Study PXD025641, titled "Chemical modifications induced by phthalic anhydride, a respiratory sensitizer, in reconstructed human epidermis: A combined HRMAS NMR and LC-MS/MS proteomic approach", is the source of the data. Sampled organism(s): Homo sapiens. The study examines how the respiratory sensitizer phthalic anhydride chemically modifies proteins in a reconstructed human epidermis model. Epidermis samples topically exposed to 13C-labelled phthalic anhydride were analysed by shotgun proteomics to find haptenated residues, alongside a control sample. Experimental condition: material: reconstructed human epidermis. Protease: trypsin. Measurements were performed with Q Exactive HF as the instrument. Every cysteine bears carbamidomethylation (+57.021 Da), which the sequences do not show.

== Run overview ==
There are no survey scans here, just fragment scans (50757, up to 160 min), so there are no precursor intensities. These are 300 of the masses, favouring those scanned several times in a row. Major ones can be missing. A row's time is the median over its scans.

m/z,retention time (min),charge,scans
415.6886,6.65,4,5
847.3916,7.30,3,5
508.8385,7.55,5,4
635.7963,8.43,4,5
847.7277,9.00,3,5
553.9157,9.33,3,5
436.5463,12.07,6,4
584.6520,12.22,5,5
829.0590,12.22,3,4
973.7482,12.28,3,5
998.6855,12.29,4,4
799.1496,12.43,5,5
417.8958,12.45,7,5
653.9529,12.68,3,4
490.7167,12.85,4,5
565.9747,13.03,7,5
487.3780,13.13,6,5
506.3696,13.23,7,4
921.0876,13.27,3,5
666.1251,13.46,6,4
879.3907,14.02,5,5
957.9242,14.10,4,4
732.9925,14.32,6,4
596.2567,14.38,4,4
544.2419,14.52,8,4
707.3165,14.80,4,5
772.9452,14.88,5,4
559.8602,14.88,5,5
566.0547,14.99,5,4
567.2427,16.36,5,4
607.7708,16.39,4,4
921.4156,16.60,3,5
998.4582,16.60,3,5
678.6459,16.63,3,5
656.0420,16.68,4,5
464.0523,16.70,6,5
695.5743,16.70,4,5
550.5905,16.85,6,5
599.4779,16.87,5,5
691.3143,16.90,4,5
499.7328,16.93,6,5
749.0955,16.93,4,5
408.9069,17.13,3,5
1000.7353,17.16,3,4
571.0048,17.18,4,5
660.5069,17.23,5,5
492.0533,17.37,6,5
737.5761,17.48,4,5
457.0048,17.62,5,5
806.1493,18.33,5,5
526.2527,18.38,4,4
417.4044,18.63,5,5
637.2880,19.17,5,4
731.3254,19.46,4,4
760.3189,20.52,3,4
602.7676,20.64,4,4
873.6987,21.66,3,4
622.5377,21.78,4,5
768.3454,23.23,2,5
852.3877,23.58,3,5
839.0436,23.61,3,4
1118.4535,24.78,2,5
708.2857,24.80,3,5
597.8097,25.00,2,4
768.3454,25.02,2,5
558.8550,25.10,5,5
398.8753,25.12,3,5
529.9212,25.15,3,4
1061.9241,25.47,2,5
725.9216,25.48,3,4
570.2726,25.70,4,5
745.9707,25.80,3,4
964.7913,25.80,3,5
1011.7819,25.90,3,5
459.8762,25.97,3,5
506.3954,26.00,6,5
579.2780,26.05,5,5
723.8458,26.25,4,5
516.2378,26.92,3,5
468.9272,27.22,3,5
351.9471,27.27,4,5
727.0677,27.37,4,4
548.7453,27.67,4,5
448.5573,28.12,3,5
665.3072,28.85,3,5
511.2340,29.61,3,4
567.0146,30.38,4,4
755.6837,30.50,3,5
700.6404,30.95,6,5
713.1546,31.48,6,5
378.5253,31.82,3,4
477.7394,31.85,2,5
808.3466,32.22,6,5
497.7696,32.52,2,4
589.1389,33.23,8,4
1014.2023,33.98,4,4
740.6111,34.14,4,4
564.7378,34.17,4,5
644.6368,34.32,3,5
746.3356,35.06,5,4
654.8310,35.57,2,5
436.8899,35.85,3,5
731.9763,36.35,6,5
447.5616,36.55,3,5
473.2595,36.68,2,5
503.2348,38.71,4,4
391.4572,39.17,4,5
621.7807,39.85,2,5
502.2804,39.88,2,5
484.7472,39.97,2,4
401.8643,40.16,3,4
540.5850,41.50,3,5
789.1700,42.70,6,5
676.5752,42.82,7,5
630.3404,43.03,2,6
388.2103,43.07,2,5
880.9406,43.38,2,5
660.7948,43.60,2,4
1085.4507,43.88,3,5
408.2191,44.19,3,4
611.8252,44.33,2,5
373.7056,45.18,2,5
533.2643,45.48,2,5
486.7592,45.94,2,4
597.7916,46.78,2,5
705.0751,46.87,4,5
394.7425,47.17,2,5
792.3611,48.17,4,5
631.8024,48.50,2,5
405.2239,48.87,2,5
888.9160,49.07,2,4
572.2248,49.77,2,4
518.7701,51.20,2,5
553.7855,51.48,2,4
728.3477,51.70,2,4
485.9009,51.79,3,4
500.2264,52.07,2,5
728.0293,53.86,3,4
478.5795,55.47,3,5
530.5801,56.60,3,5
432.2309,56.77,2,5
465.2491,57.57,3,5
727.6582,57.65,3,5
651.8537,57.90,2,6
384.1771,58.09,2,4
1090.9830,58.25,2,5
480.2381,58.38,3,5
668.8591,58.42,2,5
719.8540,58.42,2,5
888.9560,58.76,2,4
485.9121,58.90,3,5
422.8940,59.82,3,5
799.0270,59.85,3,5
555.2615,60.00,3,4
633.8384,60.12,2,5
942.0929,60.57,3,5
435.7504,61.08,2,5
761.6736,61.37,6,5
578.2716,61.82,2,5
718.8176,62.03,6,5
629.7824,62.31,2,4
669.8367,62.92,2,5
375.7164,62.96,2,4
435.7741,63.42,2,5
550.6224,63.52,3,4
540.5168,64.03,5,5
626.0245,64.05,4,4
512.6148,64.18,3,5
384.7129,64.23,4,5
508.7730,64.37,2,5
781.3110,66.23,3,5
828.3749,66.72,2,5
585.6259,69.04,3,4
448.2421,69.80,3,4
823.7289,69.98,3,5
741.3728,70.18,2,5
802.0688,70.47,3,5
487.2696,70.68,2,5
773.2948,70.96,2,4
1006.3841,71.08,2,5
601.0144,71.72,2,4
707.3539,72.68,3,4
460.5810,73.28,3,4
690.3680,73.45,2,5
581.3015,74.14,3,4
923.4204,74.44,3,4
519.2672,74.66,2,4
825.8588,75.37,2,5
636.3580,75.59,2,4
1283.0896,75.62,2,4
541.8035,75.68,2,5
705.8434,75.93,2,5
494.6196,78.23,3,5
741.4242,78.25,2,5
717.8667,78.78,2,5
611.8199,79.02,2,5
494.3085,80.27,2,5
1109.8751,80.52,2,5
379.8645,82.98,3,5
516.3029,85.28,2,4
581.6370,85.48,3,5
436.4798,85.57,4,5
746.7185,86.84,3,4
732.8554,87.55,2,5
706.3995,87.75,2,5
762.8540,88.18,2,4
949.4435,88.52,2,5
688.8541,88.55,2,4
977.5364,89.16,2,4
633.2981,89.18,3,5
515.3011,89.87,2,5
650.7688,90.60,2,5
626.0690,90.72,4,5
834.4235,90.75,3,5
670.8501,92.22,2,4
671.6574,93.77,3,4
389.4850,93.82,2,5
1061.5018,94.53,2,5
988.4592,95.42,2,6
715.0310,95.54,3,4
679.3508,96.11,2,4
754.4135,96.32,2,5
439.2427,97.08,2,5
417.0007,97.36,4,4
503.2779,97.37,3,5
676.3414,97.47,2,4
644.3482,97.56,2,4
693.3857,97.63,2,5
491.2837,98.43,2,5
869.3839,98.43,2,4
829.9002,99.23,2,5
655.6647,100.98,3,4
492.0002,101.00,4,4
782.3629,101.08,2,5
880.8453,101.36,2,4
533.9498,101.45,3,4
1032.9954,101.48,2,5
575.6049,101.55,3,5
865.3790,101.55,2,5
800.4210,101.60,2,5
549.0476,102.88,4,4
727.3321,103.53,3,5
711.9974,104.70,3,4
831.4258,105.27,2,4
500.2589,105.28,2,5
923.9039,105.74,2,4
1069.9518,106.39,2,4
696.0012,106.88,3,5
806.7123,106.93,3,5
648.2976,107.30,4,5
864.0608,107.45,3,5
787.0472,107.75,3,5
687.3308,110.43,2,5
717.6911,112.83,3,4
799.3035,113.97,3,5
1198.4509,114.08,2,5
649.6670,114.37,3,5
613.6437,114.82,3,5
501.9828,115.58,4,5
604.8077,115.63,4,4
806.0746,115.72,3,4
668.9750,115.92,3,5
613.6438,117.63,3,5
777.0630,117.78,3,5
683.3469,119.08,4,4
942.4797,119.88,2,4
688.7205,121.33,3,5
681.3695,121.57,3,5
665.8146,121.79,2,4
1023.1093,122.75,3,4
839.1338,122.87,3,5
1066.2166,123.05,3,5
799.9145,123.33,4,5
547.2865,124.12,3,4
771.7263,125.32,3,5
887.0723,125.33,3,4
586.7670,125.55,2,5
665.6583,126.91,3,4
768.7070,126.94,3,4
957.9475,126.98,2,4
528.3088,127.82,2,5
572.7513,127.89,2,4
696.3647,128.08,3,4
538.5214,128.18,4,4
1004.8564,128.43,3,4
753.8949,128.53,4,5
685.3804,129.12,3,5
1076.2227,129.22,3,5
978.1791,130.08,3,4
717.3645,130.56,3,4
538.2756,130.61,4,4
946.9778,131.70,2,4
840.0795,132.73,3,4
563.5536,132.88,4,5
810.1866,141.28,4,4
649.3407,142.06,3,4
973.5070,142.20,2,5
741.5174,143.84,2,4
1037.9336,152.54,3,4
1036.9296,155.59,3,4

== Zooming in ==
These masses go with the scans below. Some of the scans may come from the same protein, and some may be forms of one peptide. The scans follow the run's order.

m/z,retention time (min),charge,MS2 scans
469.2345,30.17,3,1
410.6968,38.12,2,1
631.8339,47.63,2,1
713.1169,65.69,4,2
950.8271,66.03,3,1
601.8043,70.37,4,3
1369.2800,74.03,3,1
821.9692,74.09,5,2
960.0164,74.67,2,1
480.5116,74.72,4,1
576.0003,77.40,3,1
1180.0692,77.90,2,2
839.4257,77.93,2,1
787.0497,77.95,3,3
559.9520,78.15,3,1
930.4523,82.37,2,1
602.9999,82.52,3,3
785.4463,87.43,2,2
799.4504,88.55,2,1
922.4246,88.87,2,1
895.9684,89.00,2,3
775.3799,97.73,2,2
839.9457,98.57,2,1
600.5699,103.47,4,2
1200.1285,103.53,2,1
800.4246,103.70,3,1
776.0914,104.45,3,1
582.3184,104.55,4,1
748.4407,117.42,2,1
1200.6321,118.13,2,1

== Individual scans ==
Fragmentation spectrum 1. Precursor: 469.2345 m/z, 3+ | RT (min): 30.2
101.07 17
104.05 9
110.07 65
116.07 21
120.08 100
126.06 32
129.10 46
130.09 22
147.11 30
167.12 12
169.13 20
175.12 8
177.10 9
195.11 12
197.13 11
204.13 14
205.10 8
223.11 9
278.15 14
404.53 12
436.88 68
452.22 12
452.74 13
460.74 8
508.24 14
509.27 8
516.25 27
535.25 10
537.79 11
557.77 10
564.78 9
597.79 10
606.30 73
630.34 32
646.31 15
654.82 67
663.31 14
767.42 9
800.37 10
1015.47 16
Matched peaks:
- y1, 147.11
- y2, 278.15
- y4, 535.25
- y5, 663.31
- y6, 800.37
- y8, 1015.47
- y8^2+, 508.24
- y9^2+, 557.77
- y10^2+, 606.30
- y10^3+, 404.53
- y11^2+, 654.82
- y11^3+, 436.88
- b2, 195.11
- b10^2+, 564.78
- y1-18, 129.10
- y1-17, 130.09
- y10-17^2+, 597.79
- y11-17^2+, 646.31
- b2-18, 177.10
- a2, 167.12
- int PV-28, 169.13
- int PV, 197.13
- immonium Q, 101.07
- immonium M, 104.05
- immonium H, 110.07
Likeliest peptide: PPPVNTHQEQMK (99%)

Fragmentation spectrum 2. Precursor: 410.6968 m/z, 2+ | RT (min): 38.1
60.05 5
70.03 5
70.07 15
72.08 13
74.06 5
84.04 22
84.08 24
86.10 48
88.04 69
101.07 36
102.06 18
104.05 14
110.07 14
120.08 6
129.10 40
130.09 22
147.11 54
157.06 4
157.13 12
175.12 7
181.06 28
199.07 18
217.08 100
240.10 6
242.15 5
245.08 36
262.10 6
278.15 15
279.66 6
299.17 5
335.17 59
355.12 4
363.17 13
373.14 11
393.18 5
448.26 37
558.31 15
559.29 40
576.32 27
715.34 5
Matched peaks:
- y1, 147.11
- y2, 278.15
- y3, 335.17
- y4, 448.26
- y5, 576.32
- b2, 245.08
- b3, 373.14
- y1-18, 129.10
- y1-17, 130.09
- y5-17, 559.29
- b3-18, 355.12
- a1, 88.04
- a2, 217.08
- int QL, 242.15
- int QLG, 299.17
- immonium E-18, 84.04
- immonium K-17, 84.08
- immonium L/I, 86.10
- immonium Q, 101.07
- immonium E, 102.06
- immonium M, 104.05
Likeliest peptide: DEQLGMK (99%)

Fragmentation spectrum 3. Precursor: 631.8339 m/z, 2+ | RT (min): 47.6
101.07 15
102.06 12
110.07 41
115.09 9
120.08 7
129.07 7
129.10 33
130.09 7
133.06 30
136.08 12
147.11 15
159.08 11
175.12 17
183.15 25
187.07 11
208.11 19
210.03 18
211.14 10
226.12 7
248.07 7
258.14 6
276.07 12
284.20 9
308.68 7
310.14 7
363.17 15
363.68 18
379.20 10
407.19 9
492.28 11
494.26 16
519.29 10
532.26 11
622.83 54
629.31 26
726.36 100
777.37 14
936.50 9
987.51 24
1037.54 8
Matched peaks:
- y1, 147.11
- y4, 532.26
- y5, 629.31
- y6, 726.36
- y6^2+, 363.68
- y8, 936.50
- y9, 1037.54
- b2, 226.12
- y1-18, 129.10
- y1-17, 130.09
- y2-17, 258.14
- b2-18, 208.11
- b3-17, 310.14
- b4-17, 407.19
- b5-18, 519.29
- a1, 101.07
- p-18^2+, 622.83
- int PL-28, 183.15
- int PL, 211.14
Likeliest peptide: QPTPLPPPCQK (99%)

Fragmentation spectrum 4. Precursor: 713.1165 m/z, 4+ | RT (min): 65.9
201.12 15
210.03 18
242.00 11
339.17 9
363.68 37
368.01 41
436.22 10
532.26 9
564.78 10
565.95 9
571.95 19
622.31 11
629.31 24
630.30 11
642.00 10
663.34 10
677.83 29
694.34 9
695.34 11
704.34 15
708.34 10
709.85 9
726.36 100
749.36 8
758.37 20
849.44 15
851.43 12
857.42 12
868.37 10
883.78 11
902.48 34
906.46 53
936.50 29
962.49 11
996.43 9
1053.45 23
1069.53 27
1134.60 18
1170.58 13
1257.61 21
Compared with scan 3, this peptide measures about 1586.78 Da heavier. Recurring here: scan 3's y4, y5, y6, y6^2+ and y8.
Matched peaks:
- y4, 532.26
- y5, 629.31
- y6, 726.36
- y6^2+, 363.68
- y8, 936.50
- y10, 1134.60
- y22^3+, 851.43
- y23^3+, 883.78
- b2, 201.12
- y20-18^2+, 1170.58
Likeliest peptide: TVPPPVNTHQEQMKQPTPLPPPCQK (90%)
Looks chimeric with: APSTYGGGLSVSSSR [z=2] - y4 436.22, y6 622.31, y9 849.44, y10 906.46, y11 1069.53, y13 1257.61

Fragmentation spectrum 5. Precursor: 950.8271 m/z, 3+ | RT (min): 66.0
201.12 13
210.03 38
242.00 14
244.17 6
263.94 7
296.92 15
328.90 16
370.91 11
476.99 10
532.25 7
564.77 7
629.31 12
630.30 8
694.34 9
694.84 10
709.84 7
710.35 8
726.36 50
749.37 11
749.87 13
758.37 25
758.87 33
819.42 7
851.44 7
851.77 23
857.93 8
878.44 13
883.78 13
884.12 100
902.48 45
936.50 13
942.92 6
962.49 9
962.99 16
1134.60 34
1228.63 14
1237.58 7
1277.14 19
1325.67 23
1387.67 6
Matched peaks:
- y4, 532.25
- y5, 629.31
- y6, 726.36
- y8, 936.50
- y10, 1134.60
- y21^2+, 1228.63
- y22^2+, 1277.14
- y22^3+, 851.77
- y23^2+, 1325.67
- y23^3+, 884.12
- b2, 201.12
Likeliest peptide: TVPPPVN[+0.9840]THQEQMKQPTPLPPPCQK (40%) or TVPPPVNTHQEQMKQPTPLPPPCQK via the M+1 peak (15%) or TVPPPVNTHQEQMKQ[+0.9840]PTPLPPPCQK (15%) or TVPPPVNTHQ[+0.9840]EQMKQPTPLPPPCQK (10%)
Either deamidation, or the instrument picked a heavier isotope.

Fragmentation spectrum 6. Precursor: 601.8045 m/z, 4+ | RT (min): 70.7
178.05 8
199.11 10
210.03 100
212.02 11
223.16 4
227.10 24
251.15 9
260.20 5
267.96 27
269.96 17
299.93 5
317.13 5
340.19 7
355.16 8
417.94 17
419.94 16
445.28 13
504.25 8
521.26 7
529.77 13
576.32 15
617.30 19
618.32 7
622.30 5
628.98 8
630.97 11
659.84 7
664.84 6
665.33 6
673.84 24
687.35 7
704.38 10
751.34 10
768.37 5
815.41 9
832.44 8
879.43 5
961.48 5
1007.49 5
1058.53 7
Matched peaks:
- y2, 260.20
- y4, 445.28
- y5, 576.32
- y6, 704.38
- y7, 832.44
- y8, 961.48
- y9, 1058.53
- y9^2+, 529.77
- b2, 251.15
- b5, 622.30
- b6, 751.34
- b7, 879.43
- b8, 1007.49
- b8^2+, 504.25
- b10^2+, 617.30
- b11^2+, 673.84
- y6-17, 687.35
- y7-17, 815.41
- y9-17^2+, 521.26
- b11-18^2+, 664.84
- b11-17^2+, 665.33
- a2, 223.16
- int PE-28, 199.11
- int PE, 227.10
- int QMG, 317.13
- int PEL, 340.19
- int QPE, 355.16
Likeliest peptide: HLDQQEKQPELPEQQMGQLK (99%)

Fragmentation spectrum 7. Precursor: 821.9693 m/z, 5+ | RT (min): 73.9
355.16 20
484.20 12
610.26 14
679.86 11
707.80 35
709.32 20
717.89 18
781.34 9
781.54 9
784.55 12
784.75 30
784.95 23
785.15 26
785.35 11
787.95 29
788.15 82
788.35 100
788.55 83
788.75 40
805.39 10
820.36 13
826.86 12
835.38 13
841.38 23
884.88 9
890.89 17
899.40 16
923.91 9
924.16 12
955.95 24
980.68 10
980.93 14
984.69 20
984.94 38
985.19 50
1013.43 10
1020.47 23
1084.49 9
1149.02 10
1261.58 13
Matched peaks:
- y12^2+, 835.38
- y13^2+, 899.40
- y14^2+, 955.95
- y15^2+, 1020.47
- y16^2+, 1084.49
- y17^2+, 1149.02
- y19^2+, 1261.58
- y30^5+, 787.95
- b14^2+, 841.38
- y12-17^2+, 826.86
- y13-17^2+, 890.89
- y30^5+ iso1, 788.15
- y30^5+ iso2, 788.35
- y30^5+ iso3, 788.55
Likeliest peptide: GLPEQECEQQQKEPQEQELQQQHWEQHEEYQK (90%)

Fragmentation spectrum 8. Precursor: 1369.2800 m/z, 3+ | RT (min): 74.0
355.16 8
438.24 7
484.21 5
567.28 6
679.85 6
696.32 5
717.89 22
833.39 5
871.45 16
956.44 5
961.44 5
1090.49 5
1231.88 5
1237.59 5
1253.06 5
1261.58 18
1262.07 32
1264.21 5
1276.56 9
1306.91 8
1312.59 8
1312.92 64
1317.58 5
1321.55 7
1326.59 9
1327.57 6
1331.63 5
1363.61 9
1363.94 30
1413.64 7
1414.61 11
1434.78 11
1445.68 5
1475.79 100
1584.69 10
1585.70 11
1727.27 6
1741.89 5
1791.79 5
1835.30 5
Matched peaks:
- y3, 438.24
- y4, 567.28
- y5, 696.32
- y6, 833.39
- y7, 961.44
- y8, 1090.49
- y9, 1276.56
- y10, 1413.64
- y19^2+, 1261.58
- y30^3+, 1312.59
- b11, 1327.57
- b13, 1584.69
- y19-17^2+, 1253.06
- y20-17^2+, 1317.58
- y22-17^2+, 1445.68
- b15-18, 1791.79
- p-17^3+, 1363.61
- int PEQ, 355.16
- int PEQE, 484.21
- y19^2+ iso1, 1262.07
- p-17^3+ iso1, 1363.94
- b13 iso1, 1585.70
Likeliest peptide: GLPEQECEQQQKEPQEQELQQQHWEQHEEYQK (90%)

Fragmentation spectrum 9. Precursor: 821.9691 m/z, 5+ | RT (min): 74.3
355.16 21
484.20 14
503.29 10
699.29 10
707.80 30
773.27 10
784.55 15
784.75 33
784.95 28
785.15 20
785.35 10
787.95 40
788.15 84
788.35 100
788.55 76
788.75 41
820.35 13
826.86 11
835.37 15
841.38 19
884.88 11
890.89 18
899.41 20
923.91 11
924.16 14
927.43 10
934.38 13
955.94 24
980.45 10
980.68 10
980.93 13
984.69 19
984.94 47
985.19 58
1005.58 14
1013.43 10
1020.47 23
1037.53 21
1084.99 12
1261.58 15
The same precursor as scan 7 and at about the same time. Recurring here: that scan's b14^2+, y12^2+, y13^2+, y14^2+, y15^2+, y19^2+ and y30^5+.
Matched peaks:
- y12^2+, 835.37
- y13^2+, 899.41
- y14^2+, 955.94
- y15^2+, 1020.47
- y19^2+, 1261.58
- y30^5+, 787.95
- b14^2+, 841.38
- y12-17^2+, 826.86
- y13-17^2+, 890.89
- y30^5+ iso1, 788.15
- y30^5+ iso2, 788.35
- y30^5+ iso3, 788.55
Likeliest peptide: GLPEQECEQQQKEPQEQELQQQHWEQHEEYQK (60%)

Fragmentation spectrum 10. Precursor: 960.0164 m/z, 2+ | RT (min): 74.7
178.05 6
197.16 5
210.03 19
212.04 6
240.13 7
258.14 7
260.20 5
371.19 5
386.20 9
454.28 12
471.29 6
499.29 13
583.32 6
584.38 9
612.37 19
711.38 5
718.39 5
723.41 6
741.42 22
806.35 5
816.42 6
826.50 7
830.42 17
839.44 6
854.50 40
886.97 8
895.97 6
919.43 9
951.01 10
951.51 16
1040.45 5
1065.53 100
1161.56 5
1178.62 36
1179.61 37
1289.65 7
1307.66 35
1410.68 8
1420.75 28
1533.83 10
Matched peaks:
- y2, 260.20
- y4, 454.28
- y5, 583.32
- y6, 711.38
- y7, 839.44
- y9, 1065.53
- y10, 1178.62
- y11, 1307.66
- y12, 1420.75
- y13, 1533.83
- y15^2+, 895.97
- b2, 258.14
- b3, 386.20
- b4, 499.29
- b5, 612.37
- b6, 741.42
- b7, 854.50
- b14^2+, 830.42
- b15^2+, 886.97
- y11-18, 1289.65
- b2-18, 240.13
- b6-18, 723.41
- a4, 471.29
- a5, 584.38
- a7, 826.50
- p-18^2+, 951.01
- p-17^2+, 951.51
Likeliest peptide: KEQLLELPEQQEGHLK (99%)

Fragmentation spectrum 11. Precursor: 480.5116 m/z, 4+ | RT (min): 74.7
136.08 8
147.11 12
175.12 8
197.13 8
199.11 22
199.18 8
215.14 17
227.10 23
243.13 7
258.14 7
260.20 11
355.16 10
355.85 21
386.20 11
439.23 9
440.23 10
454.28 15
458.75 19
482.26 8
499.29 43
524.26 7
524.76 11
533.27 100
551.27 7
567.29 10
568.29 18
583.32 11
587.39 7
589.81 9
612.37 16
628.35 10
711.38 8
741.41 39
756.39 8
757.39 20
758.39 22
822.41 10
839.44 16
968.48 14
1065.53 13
Same neutral mass as scan 10, at another charge and at about the same time. Recurring here: scan 10's b5, b6, y2, y4, y5, y6, y7 and y9.
Matched peaks:
- y1, 147.11
- y2, 260.20
- y4, 454.28
- y5, 583.32
- y6, 711.38
- y7, 839.44
- y8, 968.48
- y9, 1065.53
- y9^2+, 533.27
- y9^3+, 355.85
- y10^2+, 589.81
- b2, 258.14
- b3, 386.20
- b4, 499.29
- b5, 612.37
- b6, 741.41
- y7-17, 822.41
- y9-18^2+, 524.26
- y9-17^2+, 524.76
- b4-17, 482.26
- int PE-28, 199.11
- int LE-28, 215.14
- int PE, 227.10
- int LE, 243.13
- int PEQ, 355.16
Likeliest peptide: KEQLLELPEQQEGHLK (99%)

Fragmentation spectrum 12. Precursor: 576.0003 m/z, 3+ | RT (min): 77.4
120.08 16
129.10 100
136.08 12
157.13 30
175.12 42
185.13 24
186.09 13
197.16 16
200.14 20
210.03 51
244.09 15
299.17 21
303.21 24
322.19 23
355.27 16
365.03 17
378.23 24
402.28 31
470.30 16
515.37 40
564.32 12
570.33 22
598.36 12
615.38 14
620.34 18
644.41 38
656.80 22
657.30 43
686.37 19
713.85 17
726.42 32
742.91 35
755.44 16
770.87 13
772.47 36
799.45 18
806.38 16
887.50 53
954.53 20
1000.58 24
Matched peaks:
- y1, 175.12
- y2, 303.21
- y3, 402.28
- y4, 515.37
- y5, 644.41
- y6, 772.47
- y7, 887.50
- y8, 1000.58
- y11^2+, 686.37
- y12^2+, 742.91
- y13^2+, 799.45
- b3, 355.27
- b4, 470.30
- b5, 598.36
- b6, 726.42
- b8, 954.53
- y6-17, 755.44
- y6-17^2+, 378.23
- y10-17^2+, 620.34
- p-17^3+, 570.33
- int DQ, 244.09
Likeliest peptide: KLLDQQLDQELVKR (99%)

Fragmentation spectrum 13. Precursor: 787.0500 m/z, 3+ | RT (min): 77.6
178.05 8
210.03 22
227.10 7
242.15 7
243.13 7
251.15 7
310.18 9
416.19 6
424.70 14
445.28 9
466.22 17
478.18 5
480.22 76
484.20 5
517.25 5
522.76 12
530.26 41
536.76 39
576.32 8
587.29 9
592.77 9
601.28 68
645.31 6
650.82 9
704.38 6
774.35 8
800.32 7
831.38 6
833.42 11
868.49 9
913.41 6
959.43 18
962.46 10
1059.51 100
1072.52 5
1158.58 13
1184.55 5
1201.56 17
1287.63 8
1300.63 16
Matched peaks:
- y4, 445.28
- y5, 576.32
- y6, 704.38
- y7, 833.42
- y8, 962.46
- y9, 1059.51
- y9^2+, 530.26
- y10, 1158.58
- y11, 1287.63
- b2, 251.15
- b4, 517.25
- b5, 645.31
- b6, 774.35
- b7, 831.38
- b7^2+, 416.19
- b8, 959.43
- b8^2+, 480.22
- b9, 1072.52
- b9^2+, 536.76
- b10, 1201.56
- b10^2+, 601.28
- b11, 1300.63
- b11^2+, 650.82
- b10-17^2+, 592.77
- int PE, 227.10
- int QL, 242.15
- int LE, 243.13
- int PEEQ, 484.20
Likeliest peptide: HLEHQEGQLEVPEEQMGQLK (99%)

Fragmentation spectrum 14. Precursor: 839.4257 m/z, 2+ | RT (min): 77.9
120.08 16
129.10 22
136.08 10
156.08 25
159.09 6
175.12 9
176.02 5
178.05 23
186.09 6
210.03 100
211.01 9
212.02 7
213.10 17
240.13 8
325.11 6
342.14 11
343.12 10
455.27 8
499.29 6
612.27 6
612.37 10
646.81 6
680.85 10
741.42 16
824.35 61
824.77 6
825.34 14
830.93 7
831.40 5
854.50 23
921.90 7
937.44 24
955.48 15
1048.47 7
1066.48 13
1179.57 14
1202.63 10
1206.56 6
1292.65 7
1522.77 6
Relative to scan 11, this peptide measures about 241.18 Da lighter. Shared peaks include scan 11's b4, b5 and b6. Moved by the same mass: that scan's y4 to 213.10 (y2 here), y5 to 342.14 (y3 here), y9 to 824.35 (y7 here).
Matched peaks:
- y1, 156.08
- y2, 213.10
- y3, 342.14
- y7, 824.35
- y8, 937.44
- y9, 1066.48
- y10, 1179.57
- y11, 1292.65
- b4, 499.29
- b5, 612.37
- b6, 741.42
- b7, 854.50
- b13, 1522.77
- y9-18, 1048.47
- b2-18, 240.13
Likeliest peptide: KEQLLELPEQQEGH (99%)

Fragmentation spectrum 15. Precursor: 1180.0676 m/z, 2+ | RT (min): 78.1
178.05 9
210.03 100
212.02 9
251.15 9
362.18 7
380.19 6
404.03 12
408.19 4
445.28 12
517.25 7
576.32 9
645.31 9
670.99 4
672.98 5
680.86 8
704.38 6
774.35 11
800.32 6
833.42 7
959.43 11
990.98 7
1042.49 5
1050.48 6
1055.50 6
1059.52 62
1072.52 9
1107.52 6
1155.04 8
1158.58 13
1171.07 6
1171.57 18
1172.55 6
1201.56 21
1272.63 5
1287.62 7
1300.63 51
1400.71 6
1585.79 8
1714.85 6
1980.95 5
Same neutral mass as scan 13, at another charge and at about the same time. The peaks in common include that scan's b11, y4, y5, y6, y7, y9, y10 and y11.
Matched peaks:
- y4, 445.28
- y5, 576.32
- y6, 704.38
- y7, 833.42
- y9, 1059.52
- y10, 1158.58
- y11, 1287.62
- y12, 1400.71
- y14, 1585.79
- y15, 1714.85
- b2, 251.15
- b3, 380.19
- b4, 517.25
- b5, 645.31
- b6, 774.35
- b8, 959.43
- b9, 1072.52
- b10, 1201.56
- b11, 1300.63
- b18^2+, 1050.48
- y9-17, 1042.49
- b3-18, 362.18
- b9-17, 1055.50
- a11, 1272.63
- p-18^2+, 1171.07
- p-17^2+, 1171.57
Likeliest peptide: HLEHQEGQLEVPEEQMGQLK (99%)

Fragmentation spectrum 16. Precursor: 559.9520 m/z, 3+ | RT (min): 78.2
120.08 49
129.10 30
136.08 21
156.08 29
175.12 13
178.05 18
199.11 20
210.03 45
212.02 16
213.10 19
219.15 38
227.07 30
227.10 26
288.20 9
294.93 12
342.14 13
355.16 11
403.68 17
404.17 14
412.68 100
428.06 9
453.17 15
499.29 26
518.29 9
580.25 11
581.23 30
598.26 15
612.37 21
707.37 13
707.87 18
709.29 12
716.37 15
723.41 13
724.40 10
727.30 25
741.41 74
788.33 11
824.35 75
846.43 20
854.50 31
The same neutral mass as scan 14, at another charge and at about the same time. The peaks in common include that scan's b4, b5, b6, b7, y1, y2, y3 and y7.
Matched peaks:
- y1, 156.08
- y2, 213.10
- y3, 342.14
- y5, 598.26
- y6, 727.30
- y7, 824.35
- y7^2+, 412.68
- b4, 499.29
- b5, 612.37
- b6, 741.41
- b7, 854.50
- y4-17, 453.17
- y5-18, 580.25
- y5-17, 581.23
- y6-18, 709.29
- y7-18^2+, 403.68
- y7-17^2+, 404.17
- b6-18, 723.41
- int PE-28, 199.11
- int PE, 227.10
- int PEQ, 355.16
Likeliest peptide: KEQLLELPEQQEGH (99%)

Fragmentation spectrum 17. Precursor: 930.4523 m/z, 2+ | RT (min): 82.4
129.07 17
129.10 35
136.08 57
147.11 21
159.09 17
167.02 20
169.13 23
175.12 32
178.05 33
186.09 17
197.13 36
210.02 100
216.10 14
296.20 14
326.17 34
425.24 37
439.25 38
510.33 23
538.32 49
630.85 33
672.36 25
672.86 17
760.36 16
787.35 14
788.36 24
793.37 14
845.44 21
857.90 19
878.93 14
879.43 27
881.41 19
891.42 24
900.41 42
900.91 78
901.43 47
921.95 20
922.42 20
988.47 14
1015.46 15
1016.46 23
Matched peaks:
- y1, 147.11
- y7, 845.44
- b2, 197.13
- b3, 296.20
- b4, 425.24
- b5, 538.32
- b9, 1015.46
- y1-18, 129.10
- a2, 169.13
- a5, 510.33
- int PVE, 326.17
- int PVEL, 439.25
Likeliest peptide: VPVELPVEVPSKQEEK, carrying an iron(III) ion in place of three protons (+52.911 Da) at an undetermined site (40%)

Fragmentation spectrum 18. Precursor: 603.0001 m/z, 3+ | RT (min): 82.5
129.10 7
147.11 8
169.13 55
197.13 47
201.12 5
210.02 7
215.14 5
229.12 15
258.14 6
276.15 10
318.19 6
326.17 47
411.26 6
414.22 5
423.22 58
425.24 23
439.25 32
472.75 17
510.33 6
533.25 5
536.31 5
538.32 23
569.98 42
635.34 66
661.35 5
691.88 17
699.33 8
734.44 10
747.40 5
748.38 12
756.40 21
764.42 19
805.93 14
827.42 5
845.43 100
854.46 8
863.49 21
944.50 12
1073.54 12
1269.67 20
Matched peaks:
- y1, 147.11
- y2, 276.15
- y4, 533.25
- y5, 661.35
- y6, 748.38
- y7, 845.43
- y7^2+, 423.22
- y8, 944.50
- y8^2+, 472.75
- y9, 1073.54
- y11, 1269.67
- y11^2+, 635.34
- y12^2+, 691.88
- y13^2+, 756.40
- y14^2+, 805.93
- y15^2+, 854.46
- y15^3+, 569.98
- b2, 197.13
- b4, 425.24
- b5, 538.32
- b7, 734.44
- b8, 863.49
- y1-18, 129.10
- y2-18, 258.14
- y7-18, 827.42
- y7-18^2+, 414.22
- y13-18^2+, 747.40
- a2, 169.13
- a5, 510.33
- int VE-28, 201.12
- int VE, 229.12
- int PVE, 326.17
- int PVEL, 439.25
- int PVELP, 536.31
- int PSKQEE, 699.33
Likeliest peptide: VPVELPVEVPSKQEEK (99%)

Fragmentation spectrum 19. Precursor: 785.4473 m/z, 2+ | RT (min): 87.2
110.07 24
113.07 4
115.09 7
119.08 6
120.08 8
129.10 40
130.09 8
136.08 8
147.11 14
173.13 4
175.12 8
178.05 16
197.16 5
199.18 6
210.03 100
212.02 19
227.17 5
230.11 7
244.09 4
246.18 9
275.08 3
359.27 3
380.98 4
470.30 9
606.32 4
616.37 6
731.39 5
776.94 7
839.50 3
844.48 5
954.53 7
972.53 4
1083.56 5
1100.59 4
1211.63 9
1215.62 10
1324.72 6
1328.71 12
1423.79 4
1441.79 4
Relative to scan 12, the neutral mass is about 156.10 Da lighter. Recurring here: that scan's b4 and b8. Moved by the same mass: scan 12's y2 to 147.11 (y1 here), y3 to 246.18 (y2 here), y4 to 359.27 (y3 here), y6 to 616.37 (y5 here), y7 to 731.39 (y6 here).
Matched peaks:
- y1, 147.11
- y2, 246.18
- y3, 359.27
- y5, 616.37
- y6, 731.39
- y7, 844.48
- y8, 972.53
- y9, 1100.59
- y10, 1215.62
- y11, 1328.71
- y12, 1441.79
- b4, 470.30
- b7, 839.50
- b8, 954.53
- b10, 1211.63
- b10^2+, 606.32
- b11, 1324.72
- b12, 1423.79
- y1-18, 129.10
- y1-17, 130.09
- y9-17, 1083.56
- p-17^2+, 776.94
Likeliest peptide: KLLDQQLDQELVK (99%)

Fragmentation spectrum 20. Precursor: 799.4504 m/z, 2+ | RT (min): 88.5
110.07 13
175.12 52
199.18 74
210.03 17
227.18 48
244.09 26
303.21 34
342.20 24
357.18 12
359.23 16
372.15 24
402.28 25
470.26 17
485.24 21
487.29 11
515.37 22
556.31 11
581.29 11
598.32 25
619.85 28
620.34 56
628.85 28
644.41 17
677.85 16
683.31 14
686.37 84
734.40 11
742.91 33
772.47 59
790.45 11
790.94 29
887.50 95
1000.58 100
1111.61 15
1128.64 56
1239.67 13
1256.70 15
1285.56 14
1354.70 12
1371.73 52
Against scan 12, the neutral mass is about 128.09 Da lighter. The peaks in common include that scan's y3, y4, y5, y6, y7, y8, y11^2+ and y12^2+. Shifted by that mass: scan 12's b3 to 227.18 (b2 here), b4 to 342.20 (b3 here), b5 to 470.26 (b4 here), b6 to 598.32 (b5 here).
Matched peaks:
- y1, 175.12
- y2, 303.21
- y3, 402.28
- y4, 515.37
- y5, 644.41
- y6, 772.47
- y7, 887.50
- y8, 1000.58
- y9, 1128.64
- y10, 1256.70
- y10^2+, 628.85
- y11, 1371.73
- y11^2+, 686.37
- y12^2+, 742.91
- b2, 227.18
- b3, 342.20
- b4, 470.26
- b5, 598.32
- y9-17, 1111.61
- y9-17^2+, 556.31
- y10-17, 1239.67
- y10-18^2+, 619.85
- y10-17^2+, 620.34
- y11-17, 1354.70
- y11-17^2+, 677.85
- y12-17^2+, 734.40
- b5-17, 581.29
- a2, 199.18
- p-18^2+, 790.45
- p-17^2+, 790.94
- int DQ, 244.09
- int LDQ, 357.18
- int DQQ, 372.15
- int LDQQ, 485.24
Likeliest peptide: LLDQQLDQELVKR (99%)

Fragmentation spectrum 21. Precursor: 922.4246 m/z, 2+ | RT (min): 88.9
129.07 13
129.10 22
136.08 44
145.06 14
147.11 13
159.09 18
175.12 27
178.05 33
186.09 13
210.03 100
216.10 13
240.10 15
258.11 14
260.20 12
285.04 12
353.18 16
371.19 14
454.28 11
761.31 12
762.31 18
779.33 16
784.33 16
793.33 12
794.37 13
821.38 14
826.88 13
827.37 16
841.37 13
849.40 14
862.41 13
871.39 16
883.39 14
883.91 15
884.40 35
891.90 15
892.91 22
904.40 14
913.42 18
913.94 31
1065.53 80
Matched peaks:
- y1, 147.11
- y2, 260.20
- y4, 454.28
- y9, 1065.53
- b2, 258.11
- b3, 371.19
- y1-18, 129.10
- b2-18, 240.10
- b3-18, 353.18
- p-18^2+, 913.42
Likeliest peptide: EQLLELPEQQEGHLK and an iron(III) ion in place of three protons (+52.911 Da), position not fixed by the fragments (40%)

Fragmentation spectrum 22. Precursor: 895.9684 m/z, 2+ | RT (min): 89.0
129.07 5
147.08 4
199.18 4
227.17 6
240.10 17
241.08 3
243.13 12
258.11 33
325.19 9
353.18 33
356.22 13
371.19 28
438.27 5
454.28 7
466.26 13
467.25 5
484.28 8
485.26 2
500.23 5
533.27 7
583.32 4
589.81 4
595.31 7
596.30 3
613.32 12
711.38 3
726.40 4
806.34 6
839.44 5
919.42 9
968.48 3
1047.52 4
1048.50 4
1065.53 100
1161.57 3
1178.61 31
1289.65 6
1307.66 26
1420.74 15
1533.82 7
Relative to scan 11, the neutral mass is about 128.10 Da lighter. Shared peaks include scan 11's y4, y5, y6, y7, y8, y9, y9^2+ and y10^2+. Shifted by that mass: that scan's b3 to 258.11 (b2 here), b4 to 371.19 (b3 here), b5 to 484.28 (b4 here), b6 to 613.32 (b5 here).
Matched peaks:
- y4, 454.28
- y5, 583.32
- y6, 711.38
- y7, 839.44
- y8, 968.48
- y9, 1065.53
- y9^2+, 533.27
- y10, 1178.61
- y10^2+, 589.81
- y11, 1307.66
- y12, 1420.74
- y13, 1533.82
- b2, 258.11
- b3, 371.19
- b4, 484.28
- b5, 613.32
- b6, 726.40
- y9-18, 1047.52
- y9-17, 1048.50
- y11-18, 1289.65
- b2-18, 240.10
- b2-17, 241.08
- b3-18, 353.18
- b4-18, 466.26
- b4-17, 467.25
- b5-18, 595.31
- int LL-28, 199.18
- int LL, 227.17
- int LE, 243.13
- int LLE, 356.22
Likeliest peptide: EQLLELPEQQEGHLK (99%)

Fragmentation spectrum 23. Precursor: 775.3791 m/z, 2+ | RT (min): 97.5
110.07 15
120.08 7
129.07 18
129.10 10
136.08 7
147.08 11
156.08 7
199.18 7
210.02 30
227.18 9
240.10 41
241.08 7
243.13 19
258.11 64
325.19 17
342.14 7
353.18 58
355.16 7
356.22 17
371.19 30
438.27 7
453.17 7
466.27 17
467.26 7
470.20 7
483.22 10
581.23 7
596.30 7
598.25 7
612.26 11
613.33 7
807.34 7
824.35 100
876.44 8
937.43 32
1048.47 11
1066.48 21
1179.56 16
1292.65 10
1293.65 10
Against scan 16, this peptide measures about 128.09 Da lighter. The peaks in common include that scan's y1, y3, y5 and y7. Shifted by that mass: that scan's b4 to 371.19 (b3 here).
Matched peaks:
- y1, 156.08
- y3, 342.14
- y4, 470.20
- y5, 598.25
- y7, 824.35
- y8, 937.43
- y9, 1066.48
- y10, 1179.56
- y11, 1292.65
- b2, 258.11
- b3, 371.19
- y4-17, 453.17
- y5-17, 581.23
- y9-18, 1048.47
- b2-18, 240.10
- b2-17, 241.08
- b3-18, 353.18
- b4-18, 466.27
- int LL-28, 199.18
- int LL, 227.18
- int LE, 243.13
- int PEQ, 355.16
- int LLE, 356.22
- int PEQQ, 483.22
- int PEQQE, 612.26
- immonium H, 110.07
- y11 iso1, 1293.65
Likeliest peptide: EQLLELPEQQEGH (99%)

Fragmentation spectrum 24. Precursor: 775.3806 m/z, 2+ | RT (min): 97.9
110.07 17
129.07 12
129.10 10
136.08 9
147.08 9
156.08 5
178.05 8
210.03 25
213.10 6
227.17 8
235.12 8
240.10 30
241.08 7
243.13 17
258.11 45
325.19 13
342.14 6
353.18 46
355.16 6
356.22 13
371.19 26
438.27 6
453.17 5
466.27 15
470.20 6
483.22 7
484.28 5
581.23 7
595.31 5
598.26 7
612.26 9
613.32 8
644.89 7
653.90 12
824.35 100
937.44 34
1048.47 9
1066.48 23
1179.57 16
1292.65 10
Same precursor as scan 23 and at about the same time. The peaks in common include that scan's y3, y4, y5, y7, y8, y9, y10 and y11.
Matched peaks:
- y1, 156.08
- y2, 213.10
- y3, 342.14
- y4, 470.20
- y5, 598.26
- y7, 824.35
- y8, 937.44
- y9, 1066.48
- y10, 1179.57
- y11, 1292.65
- b2, 258.11
- b3, 371.19
- b4, 484.28
- b5, 613.32
- y4-17, 453.17
- y5-17, 581.23
- y9-18, 1048.47
- b2-18, 240.10
- b2-17, 241.08
- b3-18, 353.18
- b4-18, 466.27
- b5-18, 595.31
- int LL, 227.17
- int LE, 243.13
- int PEQ, 355.16
- int LLE, 356.22
- int PEQQ, 483.22
- int PEQQE, 612.26
- immonium H, 110.07
Likeliest peptide: EQLLELPEQQEGH (99%)

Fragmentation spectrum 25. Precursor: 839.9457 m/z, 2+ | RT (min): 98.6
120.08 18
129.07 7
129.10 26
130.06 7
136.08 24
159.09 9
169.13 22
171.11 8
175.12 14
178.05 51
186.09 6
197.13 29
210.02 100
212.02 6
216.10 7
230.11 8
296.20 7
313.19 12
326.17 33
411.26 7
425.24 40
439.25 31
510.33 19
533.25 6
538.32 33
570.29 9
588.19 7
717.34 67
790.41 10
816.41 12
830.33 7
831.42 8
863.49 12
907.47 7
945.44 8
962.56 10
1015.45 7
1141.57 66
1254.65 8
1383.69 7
Against scan 18, the neutral mass is about 128.10 Da lighter. The peaks in common include scan 18's b2, b4, b5 and b8. Shifted by that mass: that scan's y5 to 533.25 (y4 here), y7 to 717.34 (y6 here), y8 to 816.41 (y7 here), y9 to 945.44 (y8 here), y11 to 1141.57 (y10 here).
Matched peaks:
- y4, 533.25
- y6, 717.34
- y7, 816.41
- y8, 945.44
- y10, 1141.57
- y11, 1254.65
- y12, 1383.69
- y14^2+, 790.41
- b2, 197.13
- b3, 296.20
- b4, 425.24
- b5, 538.32
- b8, 863.49
- b9, 962.56
- a2, 169.13
- a5, 510.33
- p-17^2+, 831.42
- int PSK, 313.19
- int PVE, 326.17
- int PVEL, 439.25
Likeliest peptide: VPVELPVEVPSKQEE (99%)

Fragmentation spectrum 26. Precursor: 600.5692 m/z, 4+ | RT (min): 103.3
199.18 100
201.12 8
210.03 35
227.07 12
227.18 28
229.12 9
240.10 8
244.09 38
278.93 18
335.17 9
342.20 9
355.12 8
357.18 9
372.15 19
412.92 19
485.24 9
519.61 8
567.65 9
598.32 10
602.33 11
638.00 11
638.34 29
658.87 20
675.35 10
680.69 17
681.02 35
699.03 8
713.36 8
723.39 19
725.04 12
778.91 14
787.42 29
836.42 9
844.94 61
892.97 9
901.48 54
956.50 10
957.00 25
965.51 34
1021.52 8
Against scan 20, this peptide measures about 801.36 Da heavier. Shared peaks include that scan's b2, b3 and b5.
Matched peaks:
- y3, 335.17
- y10^2+, 602.33
- y11^2+, 658.87
- y12^2+, 723.39
- y13^2+, 787.42
- y14^2+, 844.94
- y15^2+, 901.48
- y16^2+, 965.51
- y18^3+, 725.04
- b2, 227.18
- b3, 342.20
- b5, 598.32
- y13-17^2+, 778.91
- y14-17^2+, 836.42
- y15-17^2+, 892.97
- y16-18^2+, 956.50
- y16-17^2+, 957.00
- a2, 199.18
- int LD-28, 201.12
- int LD, 229.12
- int DQ, 244.09
- int LDQ, 357.18
- int DQQ, 372.15
- int LDQQ, 485.24
Likeliest peptide: LLDQQLDQELVKRDEQLGMK (99%)

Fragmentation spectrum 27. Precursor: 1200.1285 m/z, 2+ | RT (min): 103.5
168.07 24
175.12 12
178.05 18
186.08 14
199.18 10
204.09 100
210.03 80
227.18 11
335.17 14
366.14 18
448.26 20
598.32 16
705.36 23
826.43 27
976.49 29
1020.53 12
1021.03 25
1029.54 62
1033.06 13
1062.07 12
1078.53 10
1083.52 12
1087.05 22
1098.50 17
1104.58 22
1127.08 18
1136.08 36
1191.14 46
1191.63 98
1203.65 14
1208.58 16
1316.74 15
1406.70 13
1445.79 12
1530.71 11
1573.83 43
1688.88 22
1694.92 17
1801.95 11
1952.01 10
Same neutral mass as scan 26, in a different charge state and at about the same time. The peaks in common include scan 26's b2, b5 and y3.
Matched peaks:
- y3, 335.17
- y4, 448.26
- y6, 705.36
- y8, 976.49
- y9, 1104.58
- y10, 1203.65
- y11, 1316.74
- y12, 1445.79
- y13, 1573.83
- y14, 1688.88
- y15, 1801.95
- y17^2+, 1029.54
- y18^2+, 1087.05
- b2, 227.18
- b5, 598.32
- b7, 826.43
- b9, 1083.52
- b14, 1694.92
- b16, 1952.01
- b17^2+, 1033.06
- b19^2+, 1127.08
- y17-18^2+, 1020.53
- y17-17^2+, 1021.03
- y18-17^2+, 1078.53
- a2, 199.18
- p-18^2+, 1191.14
- p-17^2+, 1191.63
Likeliest peptide: LLDQQLDQELVKRDEQLGMK (99%)

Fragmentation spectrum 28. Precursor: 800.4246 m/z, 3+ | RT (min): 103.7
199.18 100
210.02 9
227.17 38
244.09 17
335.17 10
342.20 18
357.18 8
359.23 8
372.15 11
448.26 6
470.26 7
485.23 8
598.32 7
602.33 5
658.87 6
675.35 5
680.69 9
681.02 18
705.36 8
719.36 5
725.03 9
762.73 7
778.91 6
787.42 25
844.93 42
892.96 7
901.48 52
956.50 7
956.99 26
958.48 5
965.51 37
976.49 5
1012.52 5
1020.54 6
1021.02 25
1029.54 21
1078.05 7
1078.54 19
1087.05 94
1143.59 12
Same neutral mass as scan 26, in a different charge state and at about the same time. Recurring here: scan 26's y3, y10^2+, y11^2+, y13^2+, y14^2+, y15^2+, y16^2+ and y18^3+.
Matched peaks:
- y3, 335.17
- y4, 448.26
- y6, 705.36
- y8, 976.49
- y10^2+, 602.33
- y11^2+, 658.87
- y13^2+, 787.42
- y14^2+, 844.93
- y15^2+, 901.48
- y16^2+, 965.51
- y17^2+, 1029.54
- y18^2+, 1087.05
- y18^3+, 725.03
- y19^2+, 1143.59
- y19^3+, 762.73
- b2, 227.17
- b3, 342.20
- b4, 470.26
- b5, 598.32
- y8-18, 958.48
- y13-17^2+, 778.91
- y15-17^2+, 892.96
- y16-18^2+, 956.50
- y16-17^2+, 956.99
- y17-18^2+, 1020.54
- y17-17^2+, 1021.02
- y18-18^2+, 1078.05
- y18-17^2+, 1078.54
- a2, 199.18
- int DQ, 244.09
- int LDQ, 357.18
- int DQQ, 372.15
- int LDQQ, 485.23
Likeliest peptide: LLDQQLDQELVKRDEQLGMK (99%)

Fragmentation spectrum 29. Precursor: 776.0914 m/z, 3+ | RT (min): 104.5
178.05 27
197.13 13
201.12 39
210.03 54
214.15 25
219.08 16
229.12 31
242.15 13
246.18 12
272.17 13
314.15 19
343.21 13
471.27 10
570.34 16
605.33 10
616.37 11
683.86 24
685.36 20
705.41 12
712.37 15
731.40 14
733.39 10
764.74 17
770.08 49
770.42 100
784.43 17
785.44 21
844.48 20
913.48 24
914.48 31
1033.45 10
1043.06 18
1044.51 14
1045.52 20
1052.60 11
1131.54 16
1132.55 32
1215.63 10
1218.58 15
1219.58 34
Against scan 19, the neutral mass is about 756.37 Da heavier. Recurring here: that scan's y2, y5, y6, y7 and y10.
Matched peaks:
- y2, 246.18
- y5, 616.37
- y6, 731.40
- y7, 844.48
- y10, 1215.63
- y13^2+, 785.44
- y17^2+, 1043.06
- b2, 242.15
- b10-17^2+, 605.33
- b12-17^2+, 733.39
- a2, 214.15
- p-18^3+, 770.08
- p-17^3+, 770.42
Likeliest peptide: QLEEEKKLLDQQLDQELVK (90%)
Looks chimeric with: MSLSSMEVDVQAPR [z=2] - b2 219.08, y2 272.17, y3 343.21, y4 471.27, y5 570.34, y6 685.36, y7 784.43, y8 913.48, y9 1044.51, y10 1131.54, y11 1218.58

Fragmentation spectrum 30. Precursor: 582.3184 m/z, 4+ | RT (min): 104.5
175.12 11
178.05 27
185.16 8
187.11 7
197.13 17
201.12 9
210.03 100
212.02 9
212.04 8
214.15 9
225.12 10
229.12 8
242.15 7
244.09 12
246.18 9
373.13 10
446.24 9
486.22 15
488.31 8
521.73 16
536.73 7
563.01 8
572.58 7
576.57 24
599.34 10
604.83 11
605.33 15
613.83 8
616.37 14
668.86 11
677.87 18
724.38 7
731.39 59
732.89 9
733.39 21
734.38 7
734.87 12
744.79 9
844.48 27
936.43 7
Same neutral mass as scan 29, in a different charge state and at about the same time. The peaks in common include scan 29's b2, y2, y5, y6 and y7.
Matched peaks:
- y2, 246.18
- y4, 488.31
- y5, 616.37
- y6, 731.39
- y7, 844.48
- b2, 242.15
- b10^2+, 613.83
- b11^2+, 677.87
- y5-17, 599.34
- b2-17, 225.12
- b10-18^2+, 604.83
- b11-18^2+, 668.86
- b12-18^2+, 732.89
- a2, 214.15
- int LD-28, 201.12
- int LD, 229.12
- int DQ, 244.09
- int DQE, 373.13
- int LDQE, 486.22
- b10-18^2+ iso1, 605.33
Likeliest peptide: QLEEEKKLLDQQLDQELVK (99%)

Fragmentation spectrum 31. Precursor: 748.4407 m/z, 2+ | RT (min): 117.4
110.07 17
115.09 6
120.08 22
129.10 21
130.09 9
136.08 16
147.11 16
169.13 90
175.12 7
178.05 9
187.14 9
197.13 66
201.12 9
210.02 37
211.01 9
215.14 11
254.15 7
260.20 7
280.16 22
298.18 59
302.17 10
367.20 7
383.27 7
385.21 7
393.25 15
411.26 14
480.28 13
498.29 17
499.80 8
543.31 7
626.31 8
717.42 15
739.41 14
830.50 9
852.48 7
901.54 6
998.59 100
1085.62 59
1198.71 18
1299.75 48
Matched peaks:
- y1, 147.11
- y2, 260.20
- y6, 717.42
- y7, 830.50
- y8, 901.54
- y9, 998.59
- y9^2+, 499.80
- y10, 1085.62
- y10^2+, 543.31
- y11, 1198.71
- y12, 1299.75
- b2, 197.13
- b3, 298.18
- b4, 411.26
- b5, 498.29
- y1-18, 129.10
- y1-17, 130.09
- b3-18, 280.16
- b4-18, 393.25
- b5-18, 480.28
- a2, 169.13
- a4, 383.27
- int TL-28, 187.14
- int VT, 201.12
- int TL, 215.14
- int TLS, 302.17
- int PALSQE, 626.31
Likeliest peptide: PVTLSPALSQELLK (99%)

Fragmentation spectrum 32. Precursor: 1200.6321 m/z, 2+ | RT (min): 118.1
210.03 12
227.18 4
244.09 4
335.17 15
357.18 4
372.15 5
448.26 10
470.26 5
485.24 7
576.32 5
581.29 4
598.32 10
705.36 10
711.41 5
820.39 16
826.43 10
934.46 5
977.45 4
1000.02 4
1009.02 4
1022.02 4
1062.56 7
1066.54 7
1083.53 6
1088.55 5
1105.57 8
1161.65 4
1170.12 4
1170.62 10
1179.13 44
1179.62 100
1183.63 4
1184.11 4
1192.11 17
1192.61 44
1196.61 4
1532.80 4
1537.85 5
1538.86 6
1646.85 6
Relative to scan 28, this peptide measures about 1.00 Da heavier. The peaks in common include that scan's b2, b4, b5, y3, y4 and y6.
Matched peaks:
- y3, 335.17
- y4, 448.26
- y5, 576.32
- y6, 705.36
- y7, 820.39
- y9, 1105.57
- b2, 227.18
- b4, 470.26
- b5, 598.32
- b6, 711.41
- b7, 826.43
- b9, 1083.53
- b10, 1196.61
- y9-17, 1088.55
- b5-17, 581.29
- p-17^2+, 1192.11
- int LDQ, 357.18
- int DQQ, 372.15
- int LDQQ, 485.24
- p-17^2+ iso1, 1192.61
Likeliest peptide: LLDQQLDQELVKR[+0.9840]DEQLGMK (90%)

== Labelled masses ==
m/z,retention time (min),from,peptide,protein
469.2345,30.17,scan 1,PPPVNTHQEQMK,IVL
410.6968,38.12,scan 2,DEQLGMK,IVL
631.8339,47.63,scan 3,QPTPLPPPCQK,IVL
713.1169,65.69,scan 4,TVPPPVNTHQEQMKQPTPLPPPCQK,IVL
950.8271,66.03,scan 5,TVPPPVN[+0.9840]THQEQMKQPTPLPPPCQK (only a guess),"IVL, if the peptide is right"
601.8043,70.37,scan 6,HLDQQEKQPELPEQQMGQLK,IVL
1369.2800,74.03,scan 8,GLPEQECEQQQKEPQEQELQQQHWEQHEEYQK,IVL
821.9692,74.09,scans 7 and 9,GLPEQECEQQQKEPQEQELQQQHWEQHEEYQK,IVL
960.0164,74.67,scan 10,KEQLLELPEQQEGHLK,IVL
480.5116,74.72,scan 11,KEQLLELPEQQEGHLK,IVL
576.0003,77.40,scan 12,KLLDQQLDQELVKR,IVL
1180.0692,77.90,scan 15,HLEHQEGQLEVPEEQMGQLK,IVL
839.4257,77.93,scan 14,KEQLLELPEQQEGH,IVL
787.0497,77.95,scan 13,HLEHQEGQLEVPEEQMGQLK,IVL
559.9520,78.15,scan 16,KEQLLELPEQQEGH,IVL
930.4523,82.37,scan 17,VPVELPVEVPSKQEEK + an iron(III) ion in place of three protons (+52.911 Da) (site open) (only a guess),"IVL, if the peptide is right"
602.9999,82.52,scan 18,VPVELPVEVPSKQEEK,IVL
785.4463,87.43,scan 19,KLLDQQLDQELVK,IVL
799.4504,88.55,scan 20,LLDQQLDQELVKR,IVL
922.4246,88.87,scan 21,EQLLELPEQQEGHLK with an iron(III) ion in place of three protons (+52.911 Da); the site is not settled (only a guess),"IVL, if the peptide is right"
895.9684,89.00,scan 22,EQLLELPEQQEGHLK,IVL
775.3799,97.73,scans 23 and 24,EQLLELPEQQEGH,IVL
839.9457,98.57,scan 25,VPVELPVEVPSKQEE,IVL
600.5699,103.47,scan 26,LLDQQLDQELVKRDEQLGMK,IVL
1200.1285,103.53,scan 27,LLDQQLDQELVKRDEQLGMK,IVL
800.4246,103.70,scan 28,LLDQQLDQELVKRDEQLGMK,IVL
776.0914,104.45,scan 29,QLEEEKKLLDQQLDQELVK,IVL
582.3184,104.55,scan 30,QLEEEKKLLDQQLDQELVK,IVL
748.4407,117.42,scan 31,PVTLSPALSQELLK,IVL
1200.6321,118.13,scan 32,LLDQQLDQELVKR[+0.9840]DEQLGMK,IVL

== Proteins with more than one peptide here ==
- Scans 1, 2, 3, 4, 6, 7, 8, 10, 11, 12, 13, 14, 15, 16, 18, 19, 20, 22, 23, 24, 25, 26, 27, 28, 29, 30, 31 and 32: 19 peptides of Involucrin (IVL, P07476). These scans cover residues 8-62, 69-100, 122-164, 265-284 and 295-314 of its 585 residues. Scans 5, 9, 17 and 21 may belong here too.